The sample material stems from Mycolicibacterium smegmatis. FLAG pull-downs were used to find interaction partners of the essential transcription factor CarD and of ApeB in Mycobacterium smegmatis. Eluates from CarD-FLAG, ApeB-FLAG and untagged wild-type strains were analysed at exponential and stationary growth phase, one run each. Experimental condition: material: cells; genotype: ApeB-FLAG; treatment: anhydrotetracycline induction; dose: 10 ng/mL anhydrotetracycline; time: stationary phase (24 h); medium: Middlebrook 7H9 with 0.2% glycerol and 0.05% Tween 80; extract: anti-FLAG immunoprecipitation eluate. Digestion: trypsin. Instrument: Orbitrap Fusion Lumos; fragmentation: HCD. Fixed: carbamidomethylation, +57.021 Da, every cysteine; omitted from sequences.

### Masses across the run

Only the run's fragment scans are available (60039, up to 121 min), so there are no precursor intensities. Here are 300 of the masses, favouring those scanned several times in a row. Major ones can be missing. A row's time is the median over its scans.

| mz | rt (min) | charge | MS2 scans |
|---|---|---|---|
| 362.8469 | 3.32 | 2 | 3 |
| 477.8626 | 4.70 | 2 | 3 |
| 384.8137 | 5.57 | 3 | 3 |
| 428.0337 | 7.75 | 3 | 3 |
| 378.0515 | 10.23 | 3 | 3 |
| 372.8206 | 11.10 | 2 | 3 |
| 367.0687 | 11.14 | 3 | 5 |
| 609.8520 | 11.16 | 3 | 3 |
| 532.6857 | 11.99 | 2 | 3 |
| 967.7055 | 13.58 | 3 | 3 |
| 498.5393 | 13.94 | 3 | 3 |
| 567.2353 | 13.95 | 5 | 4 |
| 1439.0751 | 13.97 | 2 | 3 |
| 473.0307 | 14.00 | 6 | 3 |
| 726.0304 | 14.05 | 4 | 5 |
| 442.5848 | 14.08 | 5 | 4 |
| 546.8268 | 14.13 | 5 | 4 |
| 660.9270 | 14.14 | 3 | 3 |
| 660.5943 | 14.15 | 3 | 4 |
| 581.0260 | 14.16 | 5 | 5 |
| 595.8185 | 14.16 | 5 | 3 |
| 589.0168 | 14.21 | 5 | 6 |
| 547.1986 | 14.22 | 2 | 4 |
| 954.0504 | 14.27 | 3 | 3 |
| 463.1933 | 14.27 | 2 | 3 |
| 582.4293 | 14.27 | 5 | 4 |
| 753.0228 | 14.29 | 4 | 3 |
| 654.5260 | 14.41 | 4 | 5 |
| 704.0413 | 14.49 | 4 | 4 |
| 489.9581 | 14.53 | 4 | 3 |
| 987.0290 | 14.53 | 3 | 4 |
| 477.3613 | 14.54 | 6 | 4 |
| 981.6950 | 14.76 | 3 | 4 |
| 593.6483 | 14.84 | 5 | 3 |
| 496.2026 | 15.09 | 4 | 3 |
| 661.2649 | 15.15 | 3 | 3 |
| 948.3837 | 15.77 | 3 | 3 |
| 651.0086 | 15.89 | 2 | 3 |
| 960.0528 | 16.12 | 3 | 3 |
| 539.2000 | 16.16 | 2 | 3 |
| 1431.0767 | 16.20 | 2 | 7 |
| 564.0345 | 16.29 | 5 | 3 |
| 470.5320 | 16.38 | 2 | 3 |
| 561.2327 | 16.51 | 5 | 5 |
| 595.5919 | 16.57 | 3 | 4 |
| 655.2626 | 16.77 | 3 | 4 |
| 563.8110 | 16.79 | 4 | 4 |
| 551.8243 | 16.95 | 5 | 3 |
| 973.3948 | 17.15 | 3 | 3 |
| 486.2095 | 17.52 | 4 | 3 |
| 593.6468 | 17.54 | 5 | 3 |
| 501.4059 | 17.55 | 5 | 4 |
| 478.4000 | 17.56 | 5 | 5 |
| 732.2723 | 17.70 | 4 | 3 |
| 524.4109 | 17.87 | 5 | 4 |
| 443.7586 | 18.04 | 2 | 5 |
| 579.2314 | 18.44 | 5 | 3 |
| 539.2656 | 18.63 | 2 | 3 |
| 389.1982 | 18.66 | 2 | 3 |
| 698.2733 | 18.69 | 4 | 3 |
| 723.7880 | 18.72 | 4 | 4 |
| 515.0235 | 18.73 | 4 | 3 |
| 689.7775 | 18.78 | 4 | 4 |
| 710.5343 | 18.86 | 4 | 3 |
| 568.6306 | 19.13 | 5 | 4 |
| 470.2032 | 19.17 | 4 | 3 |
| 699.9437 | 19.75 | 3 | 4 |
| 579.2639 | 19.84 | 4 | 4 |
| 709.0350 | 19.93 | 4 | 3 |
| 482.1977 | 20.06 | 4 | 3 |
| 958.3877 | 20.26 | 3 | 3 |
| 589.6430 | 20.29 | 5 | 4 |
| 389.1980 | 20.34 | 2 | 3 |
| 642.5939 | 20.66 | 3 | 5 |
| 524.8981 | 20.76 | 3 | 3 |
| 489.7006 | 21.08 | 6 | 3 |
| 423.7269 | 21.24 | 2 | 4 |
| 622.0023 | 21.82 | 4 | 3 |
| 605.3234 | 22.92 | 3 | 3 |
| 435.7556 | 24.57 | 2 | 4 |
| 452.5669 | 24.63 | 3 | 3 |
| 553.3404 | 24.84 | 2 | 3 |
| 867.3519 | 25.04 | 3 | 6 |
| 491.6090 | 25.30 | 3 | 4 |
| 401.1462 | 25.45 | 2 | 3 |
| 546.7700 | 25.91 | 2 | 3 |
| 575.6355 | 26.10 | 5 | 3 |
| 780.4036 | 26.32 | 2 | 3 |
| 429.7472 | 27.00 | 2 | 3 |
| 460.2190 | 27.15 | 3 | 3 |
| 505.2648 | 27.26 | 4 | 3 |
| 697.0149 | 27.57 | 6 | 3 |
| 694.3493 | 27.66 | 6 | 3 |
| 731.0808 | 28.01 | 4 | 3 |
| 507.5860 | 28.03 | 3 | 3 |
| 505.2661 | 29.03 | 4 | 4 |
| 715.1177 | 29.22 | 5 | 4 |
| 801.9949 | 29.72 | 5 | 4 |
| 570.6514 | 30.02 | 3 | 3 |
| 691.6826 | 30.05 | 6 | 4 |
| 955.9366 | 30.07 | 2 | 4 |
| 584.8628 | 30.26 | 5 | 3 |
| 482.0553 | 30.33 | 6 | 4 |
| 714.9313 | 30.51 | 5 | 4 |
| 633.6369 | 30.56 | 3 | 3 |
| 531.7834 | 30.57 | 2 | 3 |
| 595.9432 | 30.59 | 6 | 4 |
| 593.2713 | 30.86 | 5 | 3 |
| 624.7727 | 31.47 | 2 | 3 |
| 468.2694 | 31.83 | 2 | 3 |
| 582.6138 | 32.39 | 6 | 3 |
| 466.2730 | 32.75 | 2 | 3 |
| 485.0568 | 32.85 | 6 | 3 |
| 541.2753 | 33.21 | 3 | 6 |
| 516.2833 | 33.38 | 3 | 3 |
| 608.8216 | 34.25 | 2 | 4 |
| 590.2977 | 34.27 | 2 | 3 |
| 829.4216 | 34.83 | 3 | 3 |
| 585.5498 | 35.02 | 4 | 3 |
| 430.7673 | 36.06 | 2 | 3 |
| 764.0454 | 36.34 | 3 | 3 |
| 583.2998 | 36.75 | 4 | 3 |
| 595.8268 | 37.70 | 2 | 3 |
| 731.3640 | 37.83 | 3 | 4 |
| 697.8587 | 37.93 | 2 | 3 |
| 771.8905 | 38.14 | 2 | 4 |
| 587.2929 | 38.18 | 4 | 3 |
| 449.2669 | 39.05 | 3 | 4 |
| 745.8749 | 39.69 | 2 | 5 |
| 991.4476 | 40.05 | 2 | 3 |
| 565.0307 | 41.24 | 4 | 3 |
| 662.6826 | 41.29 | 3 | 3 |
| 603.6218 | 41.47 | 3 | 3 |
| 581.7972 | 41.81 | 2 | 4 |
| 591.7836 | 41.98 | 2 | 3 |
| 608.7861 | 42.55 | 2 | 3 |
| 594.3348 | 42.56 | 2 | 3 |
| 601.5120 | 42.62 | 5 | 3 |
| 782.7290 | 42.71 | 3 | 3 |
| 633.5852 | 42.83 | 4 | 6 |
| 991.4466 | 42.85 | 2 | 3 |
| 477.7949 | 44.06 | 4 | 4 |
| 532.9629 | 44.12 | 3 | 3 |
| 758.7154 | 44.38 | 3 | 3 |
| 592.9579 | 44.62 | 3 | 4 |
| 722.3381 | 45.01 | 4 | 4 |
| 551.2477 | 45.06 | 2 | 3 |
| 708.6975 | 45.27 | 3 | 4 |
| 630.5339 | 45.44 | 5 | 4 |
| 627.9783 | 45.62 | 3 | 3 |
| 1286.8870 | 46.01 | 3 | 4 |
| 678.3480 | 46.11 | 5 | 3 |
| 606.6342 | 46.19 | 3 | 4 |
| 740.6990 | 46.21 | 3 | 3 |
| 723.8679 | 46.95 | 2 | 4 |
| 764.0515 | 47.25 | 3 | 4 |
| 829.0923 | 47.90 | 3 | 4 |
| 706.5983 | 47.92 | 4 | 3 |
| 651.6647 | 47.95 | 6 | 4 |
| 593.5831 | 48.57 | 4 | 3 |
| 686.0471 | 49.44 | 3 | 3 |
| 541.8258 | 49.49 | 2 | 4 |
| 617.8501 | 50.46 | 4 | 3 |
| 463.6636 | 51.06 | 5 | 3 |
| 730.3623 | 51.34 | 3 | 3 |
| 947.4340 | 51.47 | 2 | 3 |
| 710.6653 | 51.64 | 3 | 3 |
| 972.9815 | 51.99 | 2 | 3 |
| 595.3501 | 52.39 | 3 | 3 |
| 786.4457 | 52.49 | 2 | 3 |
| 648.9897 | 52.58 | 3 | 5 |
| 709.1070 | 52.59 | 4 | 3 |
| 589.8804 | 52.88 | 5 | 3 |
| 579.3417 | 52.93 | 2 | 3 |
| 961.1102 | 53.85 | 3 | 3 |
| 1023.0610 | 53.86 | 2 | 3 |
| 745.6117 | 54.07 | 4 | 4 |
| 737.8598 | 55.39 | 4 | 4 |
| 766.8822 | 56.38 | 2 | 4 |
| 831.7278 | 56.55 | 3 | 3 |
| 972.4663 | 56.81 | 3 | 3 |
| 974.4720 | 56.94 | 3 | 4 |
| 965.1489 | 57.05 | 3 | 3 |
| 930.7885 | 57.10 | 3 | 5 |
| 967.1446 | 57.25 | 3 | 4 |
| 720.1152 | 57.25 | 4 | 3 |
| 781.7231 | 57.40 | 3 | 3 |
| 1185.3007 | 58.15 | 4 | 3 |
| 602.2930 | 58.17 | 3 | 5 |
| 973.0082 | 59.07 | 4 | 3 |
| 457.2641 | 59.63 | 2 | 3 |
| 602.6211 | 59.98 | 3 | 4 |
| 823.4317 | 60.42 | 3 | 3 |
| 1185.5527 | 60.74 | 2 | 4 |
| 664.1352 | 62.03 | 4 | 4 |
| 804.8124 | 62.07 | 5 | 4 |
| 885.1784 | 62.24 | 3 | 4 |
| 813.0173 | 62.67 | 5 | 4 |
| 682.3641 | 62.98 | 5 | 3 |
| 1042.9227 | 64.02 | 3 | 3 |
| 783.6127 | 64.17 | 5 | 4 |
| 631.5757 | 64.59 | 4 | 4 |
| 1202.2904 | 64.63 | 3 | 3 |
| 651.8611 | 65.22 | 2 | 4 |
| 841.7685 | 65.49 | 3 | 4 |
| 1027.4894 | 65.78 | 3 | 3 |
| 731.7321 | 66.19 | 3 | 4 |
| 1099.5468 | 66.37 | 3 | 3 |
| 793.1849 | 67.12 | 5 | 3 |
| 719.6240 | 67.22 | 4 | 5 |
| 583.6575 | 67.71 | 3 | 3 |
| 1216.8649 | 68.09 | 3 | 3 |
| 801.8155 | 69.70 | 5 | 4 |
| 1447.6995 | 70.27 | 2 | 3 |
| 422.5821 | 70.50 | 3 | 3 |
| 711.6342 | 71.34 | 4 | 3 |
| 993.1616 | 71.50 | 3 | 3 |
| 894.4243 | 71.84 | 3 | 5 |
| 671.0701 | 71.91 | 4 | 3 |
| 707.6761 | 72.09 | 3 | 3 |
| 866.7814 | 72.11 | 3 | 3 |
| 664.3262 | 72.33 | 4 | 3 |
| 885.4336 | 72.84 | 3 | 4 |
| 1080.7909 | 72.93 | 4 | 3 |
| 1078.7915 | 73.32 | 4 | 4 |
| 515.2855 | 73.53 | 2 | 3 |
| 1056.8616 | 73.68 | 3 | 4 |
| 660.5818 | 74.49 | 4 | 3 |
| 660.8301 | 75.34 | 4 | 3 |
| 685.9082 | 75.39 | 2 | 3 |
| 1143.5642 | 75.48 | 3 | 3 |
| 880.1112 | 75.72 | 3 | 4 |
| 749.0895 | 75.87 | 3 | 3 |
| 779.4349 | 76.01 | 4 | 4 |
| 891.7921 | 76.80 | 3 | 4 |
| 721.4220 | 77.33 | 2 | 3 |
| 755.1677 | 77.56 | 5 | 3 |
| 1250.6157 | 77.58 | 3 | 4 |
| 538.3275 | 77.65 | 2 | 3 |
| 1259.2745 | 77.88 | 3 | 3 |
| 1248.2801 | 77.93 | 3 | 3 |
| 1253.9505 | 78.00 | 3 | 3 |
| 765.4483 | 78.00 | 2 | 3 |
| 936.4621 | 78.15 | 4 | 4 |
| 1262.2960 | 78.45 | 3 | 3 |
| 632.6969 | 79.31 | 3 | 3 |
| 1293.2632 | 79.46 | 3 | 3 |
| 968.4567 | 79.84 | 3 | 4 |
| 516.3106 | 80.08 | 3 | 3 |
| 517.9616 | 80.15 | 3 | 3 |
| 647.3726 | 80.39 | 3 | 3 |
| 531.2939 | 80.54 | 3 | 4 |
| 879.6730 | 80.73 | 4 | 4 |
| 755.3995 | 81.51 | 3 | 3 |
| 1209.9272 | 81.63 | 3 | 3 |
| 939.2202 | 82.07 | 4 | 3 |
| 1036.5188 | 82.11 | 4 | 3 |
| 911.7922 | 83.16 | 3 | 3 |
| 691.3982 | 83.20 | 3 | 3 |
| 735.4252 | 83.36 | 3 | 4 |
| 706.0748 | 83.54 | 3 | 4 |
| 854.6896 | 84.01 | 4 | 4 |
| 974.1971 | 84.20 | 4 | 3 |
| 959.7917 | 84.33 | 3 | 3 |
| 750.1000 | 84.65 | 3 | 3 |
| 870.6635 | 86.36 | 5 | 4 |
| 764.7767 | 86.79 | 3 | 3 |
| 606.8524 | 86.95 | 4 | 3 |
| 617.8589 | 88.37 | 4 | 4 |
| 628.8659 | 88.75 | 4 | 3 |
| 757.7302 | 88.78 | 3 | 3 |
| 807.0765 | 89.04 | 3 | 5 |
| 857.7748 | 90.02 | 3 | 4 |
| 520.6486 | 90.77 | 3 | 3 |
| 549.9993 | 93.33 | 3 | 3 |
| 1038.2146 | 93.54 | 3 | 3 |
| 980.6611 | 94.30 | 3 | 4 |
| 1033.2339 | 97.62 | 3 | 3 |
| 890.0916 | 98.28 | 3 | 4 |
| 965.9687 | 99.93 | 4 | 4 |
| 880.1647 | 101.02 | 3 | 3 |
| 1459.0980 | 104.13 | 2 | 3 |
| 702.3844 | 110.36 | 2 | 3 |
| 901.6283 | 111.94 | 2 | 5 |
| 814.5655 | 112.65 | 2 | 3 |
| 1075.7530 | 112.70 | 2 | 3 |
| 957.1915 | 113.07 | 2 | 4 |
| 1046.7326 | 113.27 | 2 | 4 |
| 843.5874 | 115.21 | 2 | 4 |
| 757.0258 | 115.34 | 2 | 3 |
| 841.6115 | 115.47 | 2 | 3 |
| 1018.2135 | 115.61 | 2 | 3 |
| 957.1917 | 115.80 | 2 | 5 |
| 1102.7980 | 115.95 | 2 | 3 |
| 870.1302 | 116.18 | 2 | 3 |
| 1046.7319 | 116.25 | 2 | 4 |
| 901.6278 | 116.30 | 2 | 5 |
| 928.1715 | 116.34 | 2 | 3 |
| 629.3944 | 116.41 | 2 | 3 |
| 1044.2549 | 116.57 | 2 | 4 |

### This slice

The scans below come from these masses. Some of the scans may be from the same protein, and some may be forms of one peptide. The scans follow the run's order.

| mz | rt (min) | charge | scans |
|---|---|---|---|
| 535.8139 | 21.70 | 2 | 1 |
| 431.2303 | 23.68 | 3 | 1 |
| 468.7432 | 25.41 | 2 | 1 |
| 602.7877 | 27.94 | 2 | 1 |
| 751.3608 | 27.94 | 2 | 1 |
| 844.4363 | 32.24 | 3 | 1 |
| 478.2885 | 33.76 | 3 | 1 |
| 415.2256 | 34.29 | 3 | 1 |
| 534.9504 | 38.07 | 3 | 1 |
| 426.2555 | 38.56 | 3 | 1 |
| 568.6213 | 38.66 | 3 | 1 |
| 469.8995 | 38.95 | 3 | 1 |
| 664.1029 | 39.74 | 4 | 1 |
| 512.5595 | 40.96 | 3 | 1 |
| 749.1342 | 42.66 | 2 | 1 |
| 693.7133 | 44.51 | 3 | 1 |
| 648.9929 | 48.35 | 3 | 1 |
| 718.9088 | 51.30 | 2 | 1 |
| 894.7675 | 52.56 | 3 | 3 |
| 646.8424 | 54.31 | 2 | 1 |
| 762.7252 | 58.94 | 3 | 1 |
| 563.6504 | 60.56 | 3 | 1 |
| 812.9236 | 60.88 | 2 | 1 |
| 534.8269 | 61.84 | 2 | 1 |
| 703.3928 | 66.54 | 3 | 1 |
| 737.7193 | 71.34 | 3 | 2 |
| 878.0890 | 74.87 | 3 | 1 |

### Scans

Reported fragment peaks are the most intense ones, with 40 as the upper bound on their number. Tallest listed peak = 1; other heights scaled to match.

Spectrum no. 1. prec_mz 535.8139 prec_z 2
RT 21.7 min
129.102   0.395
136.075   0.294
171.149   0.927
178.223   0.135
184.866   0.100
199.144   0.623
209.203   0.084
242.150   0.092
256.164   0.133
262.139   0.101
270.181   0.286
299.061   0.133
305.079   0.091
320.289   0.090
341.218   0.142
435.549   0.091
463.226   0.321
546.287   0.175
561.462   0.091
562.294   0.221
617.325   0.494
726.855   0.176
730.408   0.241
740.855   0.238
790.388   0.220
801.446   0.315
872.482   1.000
Annotated peaks: 129.10 -> y1-H2O; 171.15 -> a2; 199.14 -> b2; 242.15 -> internal VAA; 256.16 -> internal AAI; 270.18 -> b3; 341.22 -> b4; 546.29 -> y5; 617.33 -> y6; 730.41 -> y7; 801.45 -> y8; 872.48 -> y9
Possible sequences: {"VVAAIAEQAAK": 0.99}

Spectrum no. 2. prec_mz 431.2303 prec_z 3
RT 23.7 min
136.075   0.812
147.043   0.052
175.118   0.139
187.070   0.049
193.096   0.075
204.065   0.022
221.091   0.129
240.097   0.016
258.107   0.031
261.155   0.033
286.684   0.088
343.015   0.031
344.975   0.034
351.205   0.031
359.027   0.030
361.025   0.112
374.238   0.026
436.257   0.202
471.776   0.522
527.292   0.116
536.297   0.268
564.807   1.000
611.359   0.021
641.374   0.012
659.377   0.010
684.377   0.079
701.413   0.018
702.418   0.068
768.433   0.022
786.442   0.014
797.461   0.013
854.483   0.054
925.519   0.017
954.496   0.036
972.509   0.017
Annotated peaks: 136.08 -> immonium Y; 175.12 -> y1; 187.07 -> internal GE; 193.10 -> a2; 221.09 -> b2; 240.10 -> internal EQ-H2O; 258.11 -> internal EQ; 286.68 -> y4++; 351.21 -> y5++; 436.26 -> y7++; 471.78 -> y8++; 527.29 -> y9-H2O++; 536.30 -> y9++; 564.81 -> y10++; 684.38 -> y5-NH3; 797.46 -> y6-NH3; 854.48 -> y7-NH3; 925.52 -> y8-NH3
Possible sequences: {"YGEAGLEQLRR": 0.99}

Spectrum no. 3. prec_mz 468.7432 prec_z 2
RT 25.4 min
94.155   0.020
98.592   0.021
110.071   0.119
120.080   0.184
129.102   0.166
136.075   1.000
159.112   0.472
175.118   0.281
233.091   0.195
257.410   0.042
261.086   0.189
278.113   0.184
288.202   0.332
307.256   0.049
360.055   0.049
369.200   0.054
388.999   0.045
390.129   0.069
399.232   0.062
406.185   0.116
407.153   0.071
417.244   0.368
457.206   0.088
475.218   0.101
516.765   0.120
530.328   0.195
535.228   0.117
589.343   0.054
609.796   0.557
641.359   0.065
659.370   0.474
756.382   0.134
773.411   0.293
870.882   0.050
Annotated peaks: 136.08 -> immonium Y; 175.12 -> y1; 261.09 -> b2-NH3; 278.11 -> b2; 288.20 -> y2; 390.13 -> b3-NH3; 399.23 -> y3-H2O; 407.15 -> b3; 417.24 -> y3; 530.33 -> y4; 641.36 -> y5-H2O; 659.37 -> y5; 756.38 -> y6-NH3; 773.41 -> y6
Possible sequences: {"YNEIEIR": 0.99}

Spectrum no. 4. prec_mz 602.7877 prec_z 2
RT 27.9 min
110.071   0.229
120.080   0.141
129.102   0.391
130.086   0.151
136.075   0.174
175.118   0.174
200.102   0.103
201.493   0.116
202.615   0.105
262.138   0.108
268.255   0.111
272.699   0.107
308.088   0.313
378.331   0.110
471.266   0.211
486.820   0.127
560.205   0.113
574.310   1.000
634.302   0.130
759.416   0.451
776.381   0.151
Annotated peaks: no ion series assigned
Possible sequences: no peptide assigned

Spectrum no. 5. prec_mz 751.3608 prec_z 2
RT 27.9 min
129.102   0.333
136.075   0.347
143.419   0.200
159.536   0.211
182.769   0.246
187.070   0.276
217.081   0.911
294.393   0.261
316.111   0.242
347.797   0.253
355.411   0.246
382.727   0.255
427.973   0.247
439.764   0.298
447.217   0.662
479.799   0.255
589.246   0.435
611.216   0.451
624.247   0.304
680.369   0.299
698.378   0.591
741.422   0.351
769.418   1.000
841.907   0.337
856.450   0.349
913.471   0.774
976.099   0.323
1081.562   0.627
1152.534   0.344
Annotated peaks: 187.07 -> internal GE; 217.08 -> y2-H2O; 316.11 -> internal GEE; 589.25 -> y6; 680.37 -> b6-H2O; 698.38 -> b6; 741.42 -> a7; 769.42 -> b7; 856.45 -> b8; 913.47 -> b9; 1081.56 -> b11
Possible sequences: {"ERELGLASGPAGEES": 0.90}

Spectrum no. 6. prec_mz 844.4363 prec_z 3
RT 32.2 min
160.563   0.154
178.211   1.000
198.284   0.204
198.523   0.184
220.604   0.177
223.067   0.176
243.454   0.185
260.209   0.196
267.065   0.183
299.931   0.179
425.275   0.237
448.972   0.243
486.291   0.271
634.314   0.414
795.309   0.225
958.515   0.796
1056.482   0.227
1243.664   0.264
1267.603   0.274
Annotated peaks: no ion series assigned
Possible sequences: no confident match

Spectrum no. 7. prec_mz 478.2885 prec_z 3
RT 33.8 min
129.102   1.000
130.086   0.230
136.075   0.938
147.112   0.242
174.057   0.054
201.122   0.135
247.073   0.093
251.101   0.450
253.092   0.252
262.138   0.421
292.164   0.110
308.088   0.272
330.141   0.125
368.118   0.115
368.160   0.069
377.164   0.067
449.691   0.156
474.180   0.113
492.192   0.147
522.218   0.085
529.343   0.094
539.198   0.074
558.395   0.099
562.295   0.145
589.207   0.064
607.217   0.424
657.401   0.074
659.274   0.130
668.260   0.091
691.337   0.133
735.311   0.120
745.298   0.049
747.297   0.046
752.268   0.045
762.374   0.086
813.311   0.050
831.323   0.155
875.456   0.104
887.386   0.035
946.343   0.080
Annotated peaks: 129.10 -> y1-H2O; 130.09 -> y1-NH3; 136.08 -> immonium Y; 147.11 -> y1; 558.40 -> y5; 562.30 -> b4; 691.34 -> b5; 762.37 -> b6; 875.46 -> b7
Possible sequences: {"RYLEEAIKLGIK": 0.90}

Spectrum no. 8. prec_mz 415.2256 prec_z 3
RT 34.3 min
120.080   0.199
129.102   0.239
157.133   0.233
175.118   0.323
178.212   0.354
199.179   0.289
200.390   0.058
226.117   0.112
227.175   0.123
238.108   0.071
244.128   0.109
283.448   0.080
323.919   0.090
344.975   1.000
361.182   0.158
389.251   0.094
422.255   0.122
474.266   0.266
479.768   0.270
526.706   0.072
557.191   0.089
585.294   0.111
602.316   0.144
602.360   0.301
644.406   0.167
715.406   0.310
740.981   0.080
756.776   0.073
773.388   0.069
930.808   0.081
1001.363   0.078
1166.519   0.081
Annotated peaks: no ion series assigned
Possible sequences: unassigned

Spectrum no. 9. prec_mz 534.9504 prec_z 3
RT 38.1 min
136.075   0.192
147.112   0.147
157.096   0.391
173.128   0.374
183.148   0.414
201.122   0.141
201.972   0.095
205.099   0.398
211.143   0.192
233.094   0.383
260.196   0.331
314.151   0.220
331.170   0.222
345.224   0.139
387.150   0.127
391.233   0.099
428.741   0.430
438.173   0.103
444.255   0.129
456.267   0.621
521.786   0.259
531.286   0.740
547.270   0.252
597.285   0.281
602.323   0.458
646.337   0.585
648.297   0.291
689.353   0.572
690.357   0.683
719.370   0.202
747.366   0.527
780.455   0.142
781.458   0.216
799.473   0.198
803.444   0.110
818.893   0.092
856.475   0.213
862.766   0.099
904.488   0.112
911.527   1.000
Annotated peaks: 147.11 -> y1; 260.20 -> y2; 387.15 -> internal VGDD; 428.74 -> y8++; 547.27 -> y5; 597.29 -> internal PIVGDD; 646.34 -> y6; 648.30 -> b6; 719.37 -> a7; 747.37 -> b7; 856.48 -> y8
Possible sequences: {"KFEDAGVPIVGDDIK": 0.90}

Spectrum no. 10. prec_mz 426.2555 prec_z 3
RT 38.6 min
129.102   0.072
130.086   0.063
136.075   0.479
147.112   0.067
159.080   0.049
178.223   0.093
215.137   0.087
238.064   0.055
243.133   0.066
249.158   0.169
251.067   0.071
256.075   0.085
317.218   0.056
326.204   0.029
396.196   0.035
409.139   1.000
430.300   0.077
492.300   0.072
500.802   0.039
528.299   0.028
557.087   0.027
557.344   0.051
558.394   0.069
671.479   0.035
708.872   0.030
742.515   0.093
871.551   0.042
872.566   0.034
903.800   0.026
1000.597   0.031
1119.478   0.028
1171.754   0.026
Annotated peaks: 129.10 -> y1-H2O; 130.09 -> y1-NH3; 136.08 -> immonium Y; 147.11 -> y1; 215.14 -> internal LE-CO; 243.13 -> internal LE; 249.16 -> a2; 317.22 -> y3; 430.30 -> y4; 500.80 -> y9++; 557.34 -> y10++; 558.39 -> y5; 671.48 -> y6; 742.52 -> y7; 871.55 -> y8; 1000.60 -> y9
Possible sequences: {"YLEEAIKLGIK": 0.99}

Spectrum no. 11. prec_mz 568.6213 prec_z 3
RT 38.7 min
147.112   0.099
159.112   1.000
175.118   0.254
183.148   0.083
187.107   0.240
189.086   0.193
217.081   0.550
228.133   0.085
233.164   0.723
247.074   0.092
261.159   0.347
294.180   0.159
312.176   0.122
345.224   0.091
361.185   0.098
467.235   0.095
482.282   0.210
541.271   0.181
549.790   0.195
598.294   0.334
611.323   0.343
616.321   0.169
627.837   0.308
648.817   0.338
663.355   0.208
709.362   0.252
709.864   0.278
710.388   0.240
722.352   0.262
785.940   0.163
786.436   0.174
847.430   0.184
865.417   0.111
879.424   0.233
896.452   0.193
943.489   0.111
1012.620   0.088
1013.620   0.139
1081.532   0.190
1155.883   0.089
Annotated peaks: 175.12 -> y1; 233.16 -> a2; 261.16 -> b2; 345.22 -> y3; 482.28 -> y4; 541.27 -> y11++; 598.29 -> y12++; 611.32 -> y5; 648.82 -> y13++; 710.39 -> y6; 722.35 -> y14++; 879.42 -> y8-NH3; 896.45 -> y8; 1081.53 -> y11
Possible sequences: {"IFFTNGGADAVEHAVR": 0.99}

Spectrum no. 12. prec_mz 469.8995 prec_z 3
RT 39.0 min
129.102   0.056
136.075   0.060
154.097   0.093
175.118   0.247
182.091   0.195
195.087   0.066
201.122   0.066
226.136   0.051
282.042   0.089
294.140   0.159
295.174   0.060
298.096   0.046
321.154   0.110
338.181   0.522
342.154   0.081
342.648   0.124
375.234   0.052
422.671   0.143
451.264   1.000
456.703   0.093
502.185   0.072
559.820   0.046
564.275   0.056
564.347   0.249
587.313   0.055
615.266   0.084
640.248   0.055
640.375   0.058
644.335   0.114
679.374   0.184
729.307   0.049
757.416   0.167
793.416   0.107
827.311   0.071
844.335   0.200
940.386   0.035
Annotated peaks: no ion series assigned
Possible sequences: unidentified

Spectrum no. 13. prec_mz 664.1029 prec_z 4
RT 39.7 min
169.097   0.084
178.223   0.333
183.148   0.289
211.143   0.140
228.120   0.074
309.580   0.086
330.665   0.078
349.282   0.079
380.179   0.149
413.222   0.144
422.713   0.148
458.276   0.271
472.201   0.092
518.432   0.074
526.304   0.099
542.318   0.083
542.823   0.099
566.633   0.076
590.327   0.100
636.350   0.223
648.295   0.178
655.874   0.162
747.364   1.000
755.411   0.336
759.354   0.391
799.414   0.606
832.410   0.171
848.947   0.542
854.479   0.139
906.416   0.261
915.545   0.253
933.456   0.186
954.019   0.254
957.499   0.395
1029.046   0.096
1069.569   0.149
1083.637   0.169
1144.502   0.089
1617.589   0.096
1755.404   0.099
Relative to scan 9, this peptide measures about 1050.55 Da heavier. The peaks in common include scan 9's b6 and b7. Moved by the same mass, divided by the ion's charge: that scan's y8++ to 954.02 (y18++ here).
Annotated peaks: 183.15 -> internal PI-CO; 211.14 -> internal PI; 413.22 -> y3; 422.71 -> b8++; 526.30 -> y4; 590.33 -> y11-H2O++; 636.35 -> y18+++; 648.30 -> b6; 655.87 -> y12++; 747.36 -> b7; 755.41 -> y7; 799.41 -> y15++; 848.95 -> y16++; 854.48 -> y8; 954.02 -> y18++; 957.50 -> b9; 1069.57 -> y10
Possible sequences: {"KFEDAGVPIVGDDIKSQVGATITHR": 0.90}

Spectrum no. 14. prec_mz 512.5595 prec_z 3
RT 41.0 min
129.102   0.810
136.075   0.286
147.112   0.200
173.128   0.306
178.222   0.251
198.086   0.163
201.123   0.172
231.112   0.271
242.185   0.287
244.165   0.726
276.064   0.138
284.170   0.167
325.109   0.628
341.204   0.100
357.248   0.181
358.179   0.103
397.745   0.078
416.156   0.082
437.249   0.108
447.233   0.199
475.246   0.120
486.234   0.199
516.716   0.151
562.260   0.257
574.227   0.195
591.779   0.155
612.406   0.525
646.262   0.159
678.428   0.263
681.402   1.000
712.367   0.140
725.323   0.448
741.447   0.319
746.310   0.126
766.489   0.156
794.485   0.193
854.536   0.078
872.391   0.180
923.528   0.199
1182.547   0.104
Annotated peaks: 129.10 -> y1-H2O; 136.08 -> immonium Y; 147.11 -> y1; 284.17 -> y2; 416.16 -> internal DYH; 447.23 -> y3; 486.23 -> b4-H2O; 516.72 -> y7++; 562.26 -> y4; 574.23 -> y8++; 646.26 -> b5-H2O; 725.32 -> y5; 872.39 -> y6
Possible sequences: {"QFIDCFYDYHK": 0.99}
Looks chimeric with: TVRPLNIEVGVLPK (3+, m/z 512.31): 201.12 -> b2; 244.17 -> y2; 357.25 -> y3; 612.41 -> y6; 681.40 -> b6; 741.45 -> y7; 794.49 -> b7; 854.54 -> y8; 923.53 -> b8

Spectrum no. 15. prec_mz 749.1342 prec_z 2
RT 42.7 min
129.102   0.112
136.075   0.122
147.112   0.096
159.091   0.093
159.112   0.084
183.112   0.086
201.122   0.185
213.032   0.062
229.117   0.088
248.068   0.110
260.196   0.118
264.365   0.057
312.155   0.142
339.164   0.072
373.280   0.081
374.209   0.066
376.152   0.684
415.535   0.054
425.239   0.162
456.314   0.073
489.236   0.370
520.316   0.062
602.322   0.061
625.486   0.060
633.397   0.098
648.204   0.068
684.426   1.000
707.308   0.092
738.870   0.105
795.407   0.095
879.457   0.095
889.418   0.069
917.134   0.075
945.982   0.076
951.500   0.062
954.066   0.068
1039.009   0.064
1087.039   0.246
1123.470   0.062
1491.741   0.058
Annotated peaks: no ion series assigned
Possible sequences: none found

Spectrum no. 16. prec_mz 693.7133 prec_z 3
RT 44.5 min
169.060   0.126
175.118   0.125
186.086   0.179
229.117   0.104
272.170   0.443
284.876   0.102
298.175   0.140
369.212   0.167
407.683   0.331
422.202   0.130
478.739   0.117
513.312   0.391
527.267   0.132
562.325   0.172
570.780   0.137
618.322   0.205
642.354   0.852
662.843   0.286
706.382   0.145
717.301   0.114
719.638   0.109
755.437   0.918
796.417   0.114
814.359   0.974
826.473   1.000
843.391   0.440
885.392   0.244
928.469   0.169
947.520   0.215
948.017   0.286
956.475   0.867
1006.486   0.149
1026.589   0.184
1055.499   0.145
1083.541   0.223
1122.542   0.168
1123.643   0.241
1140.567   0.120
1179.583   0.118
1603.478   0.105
Annotated peaks: 169.06 -> b2-NH3; 175.12 -> y1; 186.09 -> b2; 272.17 -> y2; 298.18 -> internal LPS; 369.21 -> internal PSLA; 422.20 -> b8++; 478.74 -> b9++; 513.31 -> y4; 527.27 -> b10++; 562.33 -> y10++; 570.78 -> b11++; 618.32 -> b12-H2O++; 642.35 -> y5; 662.84 -> b13++; 755.44 -> y6; 826.47 -> y7; 843.39 -> b8; 947.52 -> y17++; 948.02 -> y17++ 13C; 956.48 -> b9; 1026.59 -> y9; 1122.54 -> b11-H2O; 1123.64 -> y10; 1140.57 -> b11
Possible sequences: {"GQEATRAELPSLAIEQIPR": 0.99}

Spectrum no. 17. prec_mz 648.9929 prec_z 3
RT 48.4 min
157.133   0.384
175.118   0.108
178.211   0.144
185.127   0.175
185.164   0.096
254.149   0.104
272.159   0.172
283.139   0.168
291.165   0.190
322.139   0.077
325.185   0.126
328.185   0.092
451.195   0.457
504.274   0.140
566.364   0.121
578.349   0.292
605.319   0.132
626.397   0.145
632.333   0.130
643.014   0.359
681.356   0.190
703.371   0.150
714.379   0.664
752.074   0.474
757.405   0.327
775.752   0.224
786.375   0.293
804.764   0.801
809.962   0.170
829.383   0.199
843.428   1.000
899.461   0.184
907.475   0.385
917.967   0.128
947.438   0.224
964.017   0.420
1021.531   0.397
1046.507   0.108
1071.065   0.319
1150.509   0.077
Annotated peaks: 175.12 -> y1; 504.27 -> y4; 632.33 -> y5; 703.37 -> y6; 786.38 -> b7; 899.46 -> b8; 947.44 -> y8; 1046.51 -> y9
Possible sequences: {"SLHDSFVIVDEAQSLER": 0.90}

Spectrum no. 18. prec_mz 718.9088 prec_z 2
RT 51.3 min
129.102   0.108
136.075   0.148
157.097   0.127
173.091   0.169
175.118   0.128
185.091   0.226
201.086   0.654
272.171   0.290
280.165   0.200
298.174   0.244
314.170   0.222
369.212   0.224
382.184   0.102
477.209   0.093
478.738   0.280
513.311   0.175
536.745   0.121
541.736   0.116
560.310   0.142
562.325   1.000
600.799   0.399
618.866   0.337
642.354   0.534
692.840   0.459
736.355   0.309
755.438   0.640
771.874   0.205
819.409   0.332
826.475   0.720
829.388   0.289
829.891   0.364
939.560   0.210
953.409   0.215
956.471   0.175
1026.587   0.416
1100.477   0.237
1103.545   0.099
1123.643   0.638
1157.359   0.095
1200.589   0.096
Relative to scan 16, this peptide measures about 642.32 Da lighter. The peaks in common include that scan's y2, y4, y5, y6, y7, y9, y10 and y10++. Shifted by that mass: that scan's b9 to 314.17 (b3 here).
Annotated peaks: 157.10 -> internal PS-CO; 173.09 -> a2; 175.12 -> y1; 185.09 -> internal PS; 201.09 -> b2; 272.17 -> y2; 280.17 -> internal LPS-H2O; 298.17 -> internal LPS; 314.17 -> b3; 369.21 -> internal PSLA; 513.31 -> y4; 562.33 -> y10++; 618.87 -> y11++; 642.35 -> y5; 755.44 -> y6; 826.48 -> y7; 939.56 -> y8; 1026.59 -> y9; 1123.64 -> y10
Possible sequences: {"AELPSLAIEQIPR": 0.99}
Looks chimeric with: AASPHSLCEFIDASPSPFHVCATAAAR (4+, m/z 718.34): 560.31 -> y6; 819.41 -> y8; 953.41 -> b9; 956.47 -> y9; 1100.48 -> b10; 1200.59 -> y11

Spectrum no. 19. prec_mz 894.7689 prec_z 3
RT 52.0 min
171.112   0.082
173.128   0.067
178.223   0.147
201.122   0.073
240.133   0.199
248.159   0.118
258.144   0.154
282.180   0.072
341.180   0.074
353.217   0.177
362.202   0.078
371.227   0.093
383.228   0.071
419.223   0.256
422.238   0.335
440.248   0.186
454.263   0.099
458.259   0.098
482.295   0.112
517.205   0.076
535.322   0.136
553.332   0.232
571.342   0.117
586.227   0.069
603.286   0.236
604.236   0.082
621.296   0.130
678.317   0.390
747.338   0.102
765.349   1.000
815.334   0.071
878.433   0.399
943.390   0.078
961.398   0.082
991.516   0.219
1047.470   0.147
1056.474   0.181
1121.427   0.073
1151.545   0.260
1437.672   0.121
Annotated peaks: no ion series assigned
Possible sequences: unknown

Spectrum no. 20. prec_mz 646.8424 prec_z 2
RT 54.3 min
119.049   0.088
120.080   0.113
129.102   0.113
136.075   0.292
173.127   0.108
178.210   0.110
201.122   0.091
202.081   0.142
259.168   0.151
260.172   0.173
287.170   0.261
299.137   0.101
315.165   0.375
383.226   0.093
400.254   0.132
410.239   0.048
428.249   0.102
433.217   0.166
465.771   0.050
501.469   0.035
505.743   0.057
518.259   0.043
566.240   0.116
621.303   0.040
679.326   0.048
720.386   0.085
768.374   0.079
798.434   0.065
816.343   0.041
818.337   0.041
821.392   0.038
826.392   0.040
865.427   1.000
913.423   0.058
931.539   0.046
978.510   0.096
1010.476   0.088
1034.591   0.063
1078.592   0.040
Annotated peaks: 120.08 -> immonium F; 202.08 -> b3; 287.17 -> a4; 315.17 -> b4; 400.25 -> a5; 410.24 -> b5-H2O; 428.25 -> b5; 433.22 -> y7++; 621.30 -> y5; 768.37 -> y6; 865.43 -> y7; 978.51 -> y8
Possible sequences: {"SGGLLPFANFNR": 0.90}

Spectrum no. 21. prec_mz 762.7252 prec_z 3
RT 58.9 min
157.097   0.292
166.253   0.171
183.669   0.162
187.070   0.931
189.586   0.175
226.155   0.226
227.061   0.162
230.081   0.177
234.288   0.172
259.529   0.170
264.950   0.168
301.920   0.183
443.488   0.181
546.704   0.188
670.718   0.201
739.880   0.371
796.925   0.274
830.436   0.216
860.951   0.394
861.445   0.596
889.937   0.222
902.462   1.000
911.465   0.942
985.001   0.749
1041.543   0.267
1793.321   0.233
Annotated peaks: 157.10 -> a2; 187.07 -> y2-H2O; 226.16 -> internal PK; 739.88 -> b14++; 860.95 -> b16++; 861.45 -> b16++ 13C; 902.46 -> b17-H2O++; 911.47 -> b17++; 985.00 -> b18++; 1041.54 -> b19++
Possible sequences: {"SPPKQLADDVARAELETFIEG": 0.90}

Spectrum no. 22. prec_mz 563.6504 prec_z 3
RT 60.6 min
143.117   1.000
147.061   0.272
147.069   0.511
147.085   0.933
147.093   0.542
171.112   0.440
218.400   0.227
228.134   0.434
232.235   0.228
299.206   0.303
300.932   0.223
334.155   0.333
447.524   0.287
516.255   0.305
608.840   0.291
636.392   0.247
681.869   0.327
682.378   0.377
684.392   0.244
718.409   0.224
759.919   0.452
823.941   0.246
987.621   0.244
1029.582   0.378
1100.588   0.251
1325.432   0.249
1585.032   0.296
Annotated peaks: 143.12 -> a2; 171.11 -> b2; 228.13 -> b3; 681.87 -> y11++; 759.92 -> y13++; 1029.58 -> y9
Possible sequences: {"GLGVFWAVELVKDQK": 0.80, "anything else": 0.20}

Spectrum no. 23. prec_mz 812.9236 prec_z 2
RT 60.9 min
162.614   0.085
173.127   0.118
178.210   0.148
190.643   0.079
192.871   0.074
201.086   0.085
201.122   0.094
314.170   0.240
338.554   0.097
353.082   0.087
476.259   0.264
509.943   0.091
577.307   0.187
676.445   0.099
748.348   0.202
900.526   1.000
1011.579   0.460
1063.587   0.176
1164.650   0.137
Annotated peaks: 173.13 -> a2; 201.12 -> b2; 476.26 -> y4; 577.31 -> y5; 900.53 -> y8; 1063.59 -> y9
Possible sequences: {"SLMETYPLLTPGFR": 0.90}

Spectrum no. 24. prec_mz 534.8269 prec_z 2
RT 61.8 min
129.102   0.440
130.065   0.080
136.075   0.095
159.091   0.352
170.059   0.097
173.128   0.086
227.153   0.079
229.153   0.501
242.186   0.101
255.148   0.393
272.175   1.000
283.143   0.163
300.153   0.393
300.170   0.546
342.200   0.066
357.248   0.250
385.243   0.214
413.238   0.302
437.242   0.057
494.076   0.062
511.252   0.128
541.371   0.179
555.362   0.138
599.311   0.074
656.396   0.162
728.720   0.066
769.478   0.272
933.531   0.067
Annotated peaks: 159.09 -> immonium W; 227.15 -> y4-NH3++; 229.15 -> y2; 242.19 -> internal IK; 272.18 -> a2; 300.15 -> internal IDA; 300.17 -> b2; 342.20 -> internal LID; 357.25 -> y3; 385.24 -> y7++; 413.24 -> internal LIDA; 541.37 -> y5; 599.31 -> b5; 656.40 -> y6; 769.48 -> y7
Possible sequences: {"WLIDAIKPI": 0.99}

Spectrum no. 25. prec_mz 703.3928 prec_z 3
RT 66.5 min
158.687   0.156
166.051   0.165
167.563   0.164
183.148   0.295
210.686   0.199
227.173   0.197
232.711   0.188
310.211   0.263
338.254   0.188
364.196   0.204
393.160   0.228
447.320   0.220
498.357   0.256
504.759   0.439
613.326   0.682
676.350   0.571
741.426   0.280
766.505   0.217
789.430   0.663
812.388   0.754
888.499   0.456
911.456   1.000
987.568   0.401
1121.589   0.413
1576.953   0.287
Annotated peaks: 310.21 -> internal VPL; 504.76 -> b9++; 676.35 -> y6; 789.43 -> y7; 812.39 -> b7; 888.50 -> y8; 911.46 -> b8; 987.57 -> y9; 1121.59 -> b10
Possible sequences: {"FAEHEVVVPLVVISELEAK": 0.90}

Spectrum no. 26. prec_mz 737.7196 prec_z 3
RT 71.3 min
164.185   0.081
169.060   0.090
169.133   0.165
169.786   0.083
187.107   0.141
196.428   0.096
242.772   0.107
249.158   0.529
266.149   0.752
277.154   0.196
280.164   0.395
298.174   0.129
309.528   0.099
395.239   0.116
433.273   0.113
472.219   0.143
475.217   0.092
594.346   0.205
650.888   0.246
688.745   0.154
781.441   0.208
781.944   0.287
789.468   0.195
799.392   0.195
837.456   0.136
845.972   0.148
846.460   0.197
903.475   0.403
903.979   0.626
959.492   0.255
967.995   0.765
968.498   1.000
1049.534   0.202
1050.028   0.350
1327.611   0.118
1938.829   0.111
Annotated peaks: 249.16 -> a2; 277.15 -> b2; 395.24 -> y6++; 594.35 -> y10++; 650.89 -> y11++; 781.44 -> y13++; 781.94 -> y13++ 13C; 789.47 -> y6; 837.46 -> y14-NH3++; 845.97 -> y14++; 903.48 -> y15++; 903.98 -> y15++ 13C; 959.49 -> b16-H2O++; 968.00 -> y16++; 968.50 -> b16++; 1049.53 -> y17++; 1050.03 -> y17++ 13C
Possible sequences: {"IYEDENFLGILDIRPFTR": 0.99}

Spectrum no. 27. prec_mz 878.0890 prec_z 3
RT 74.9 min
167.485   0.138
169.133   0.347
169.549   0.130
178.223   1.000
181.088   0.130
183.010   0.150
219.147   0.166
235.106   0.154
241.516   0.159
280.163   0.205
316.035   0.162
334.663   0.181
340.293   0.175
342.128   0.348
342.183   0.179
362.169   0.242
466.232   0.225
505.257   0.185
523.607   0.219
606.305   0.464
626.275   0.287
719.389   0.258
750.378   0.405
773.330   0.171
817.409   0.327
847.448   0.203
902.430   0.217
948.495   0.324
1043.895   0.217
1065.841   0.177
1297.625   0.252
Annotated peaks: 219.15 -> a2; 342.13 -> internal PED; 362.17 -> b3; 466.23 -> y8-NH3++; 505.26 -> y4; 606.31 -> y5; 719.39 -> y6; 750.38 -> b6; 847.45 -> y7; 948.50 -> y8; 1297.63 -> y11
Possible sequences: {"FVDFQIPEDMLGEYTQITTEQK": 0.90}

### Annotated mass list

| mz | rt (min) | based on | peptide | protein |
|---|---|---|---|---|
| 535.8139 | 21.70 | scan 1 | VVAAIAEQAAK | Adenosylmethionine--8-amino-7-oxononanoate transaminase (A0QV52) |
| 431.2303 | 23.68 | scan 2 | YGEAGLEQLRR | Amidohydrolase 2 (I7FZ73) |
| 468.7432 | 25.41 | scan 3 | YNEIEIR | Conserved exported protein (I7G8U1) |
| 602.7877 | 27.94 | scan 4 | no label | - |
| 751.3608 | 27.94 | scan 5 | ERELGLASGPAGEES | rpmC |
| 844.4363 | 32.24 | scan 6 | no label | - |
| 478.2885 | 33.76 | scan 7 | RYLEEAIKLGIK | Amidohydrolase 2 (I7FZ73) |
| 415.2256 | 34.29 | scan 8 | no label | - |
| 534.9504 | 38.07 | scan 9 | KFEDAGVPIVGDDIK | ino1 |
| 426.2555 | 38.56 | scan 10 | YLEEAIKLGIK | Amidohydrolase 2 (I7FZ73) |
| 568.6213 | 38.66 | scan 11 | IFFTNGGADAVEHAVR | Adenosylmethionine--8-amino-7-oxononanoate transaminase (A0QV52) |
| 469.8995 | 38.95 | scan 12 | no label | - |
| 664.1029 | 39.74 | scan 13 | KFEDAGVPIVGDDIKSQVGATITHR | ino1 |
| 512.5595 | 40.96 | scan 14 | QFIDCFYDYHK | Amidohydrolase 2 (I7FZ73) |
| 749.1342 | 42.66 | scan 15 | no label | - |
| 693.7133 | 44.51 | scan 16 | GQEATRAELPSLAIEQIPR | Conserved MCE-associated protein (I7G956) |
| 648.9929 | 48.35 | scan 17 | SLHDSFVIVDEAQSLER | phoH2 |
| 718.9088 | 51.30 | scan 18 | AELPSLAIEQIPR | Conserved MCE-associated protein (I7G956) |
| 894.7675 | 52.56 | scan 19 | no label | - |
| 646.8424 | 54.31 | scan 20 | SGGLLPFANFNR | Adenosylmethionine--8-amino-7-oxononanoate transaminase (A0QV52) |
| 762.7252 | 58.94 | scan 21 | SPPKQLADDVARAELETFIEG | ino1 |
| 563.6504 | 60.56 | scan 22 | GLGVFWAVELVKDQK (uncertain) | Adenosylmethionine--8-amino-7-oxononanoate transaminase (A0QV52), if the peptide is right |
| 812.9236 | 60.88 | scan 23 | SLMETYPLLTPGFR | Conserved MCE-associated protein (I7G956) |
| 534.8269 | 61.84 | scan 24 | WLIDAIKPI | Conserved MCE-associated protein (I7G956) |
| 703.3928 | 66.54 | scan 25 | FAEHEVVVPLVVISELEAK | phoH2 |
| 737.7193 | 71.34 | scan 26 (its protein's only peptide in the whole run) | IYEDENFLGILDIRPFTR | Histidine triad (HIT) protein (I7GEJ9) (rests on one peptide) |
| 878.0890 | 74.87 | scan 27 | FVDFQIPEDMLGEYTQITTEQK | Amidohydrolase 2 (I7FZ73) |

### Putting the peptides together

- Scans 1, 11 and 20: 3 peptides of Adenosylmethionine--8-amino-7-oxononanoate transaminase (MSMEG_2450, A0QV52). These scans cover residues 84-94, 125-140 and 417-428 of its 461 residues. Scan 22 may belong here too.
- Scans 2, 7, 10, 14 and 27: 5 peptides of Amidohydrolase 2 (MSMEI_1931, I7FZ73). These scans cover residues 33-43, 120-130, 163-174 and 284-305 of its 347 residues.
- Scans 9, 13 and 21: 3 peptides of Inositol-3-phosphate synthase (ino1, A0R7G6). These scans cover residues 177-201 and 343-363 of its 363 residues.
- Scans 16, 18, 23 and 24: 4 peptides of Conserved MCE-associated protein (MSMEI_5733, I7G956). These scans cover residues 36-54, 66-79 and 153-161 of its 161 residues.
- Scans 17 and 25: 2 peptides of Protein PhoH2 (phoH2, A0R2V5). These scans cover residues 26-44 and 342-358 of its 437 residues.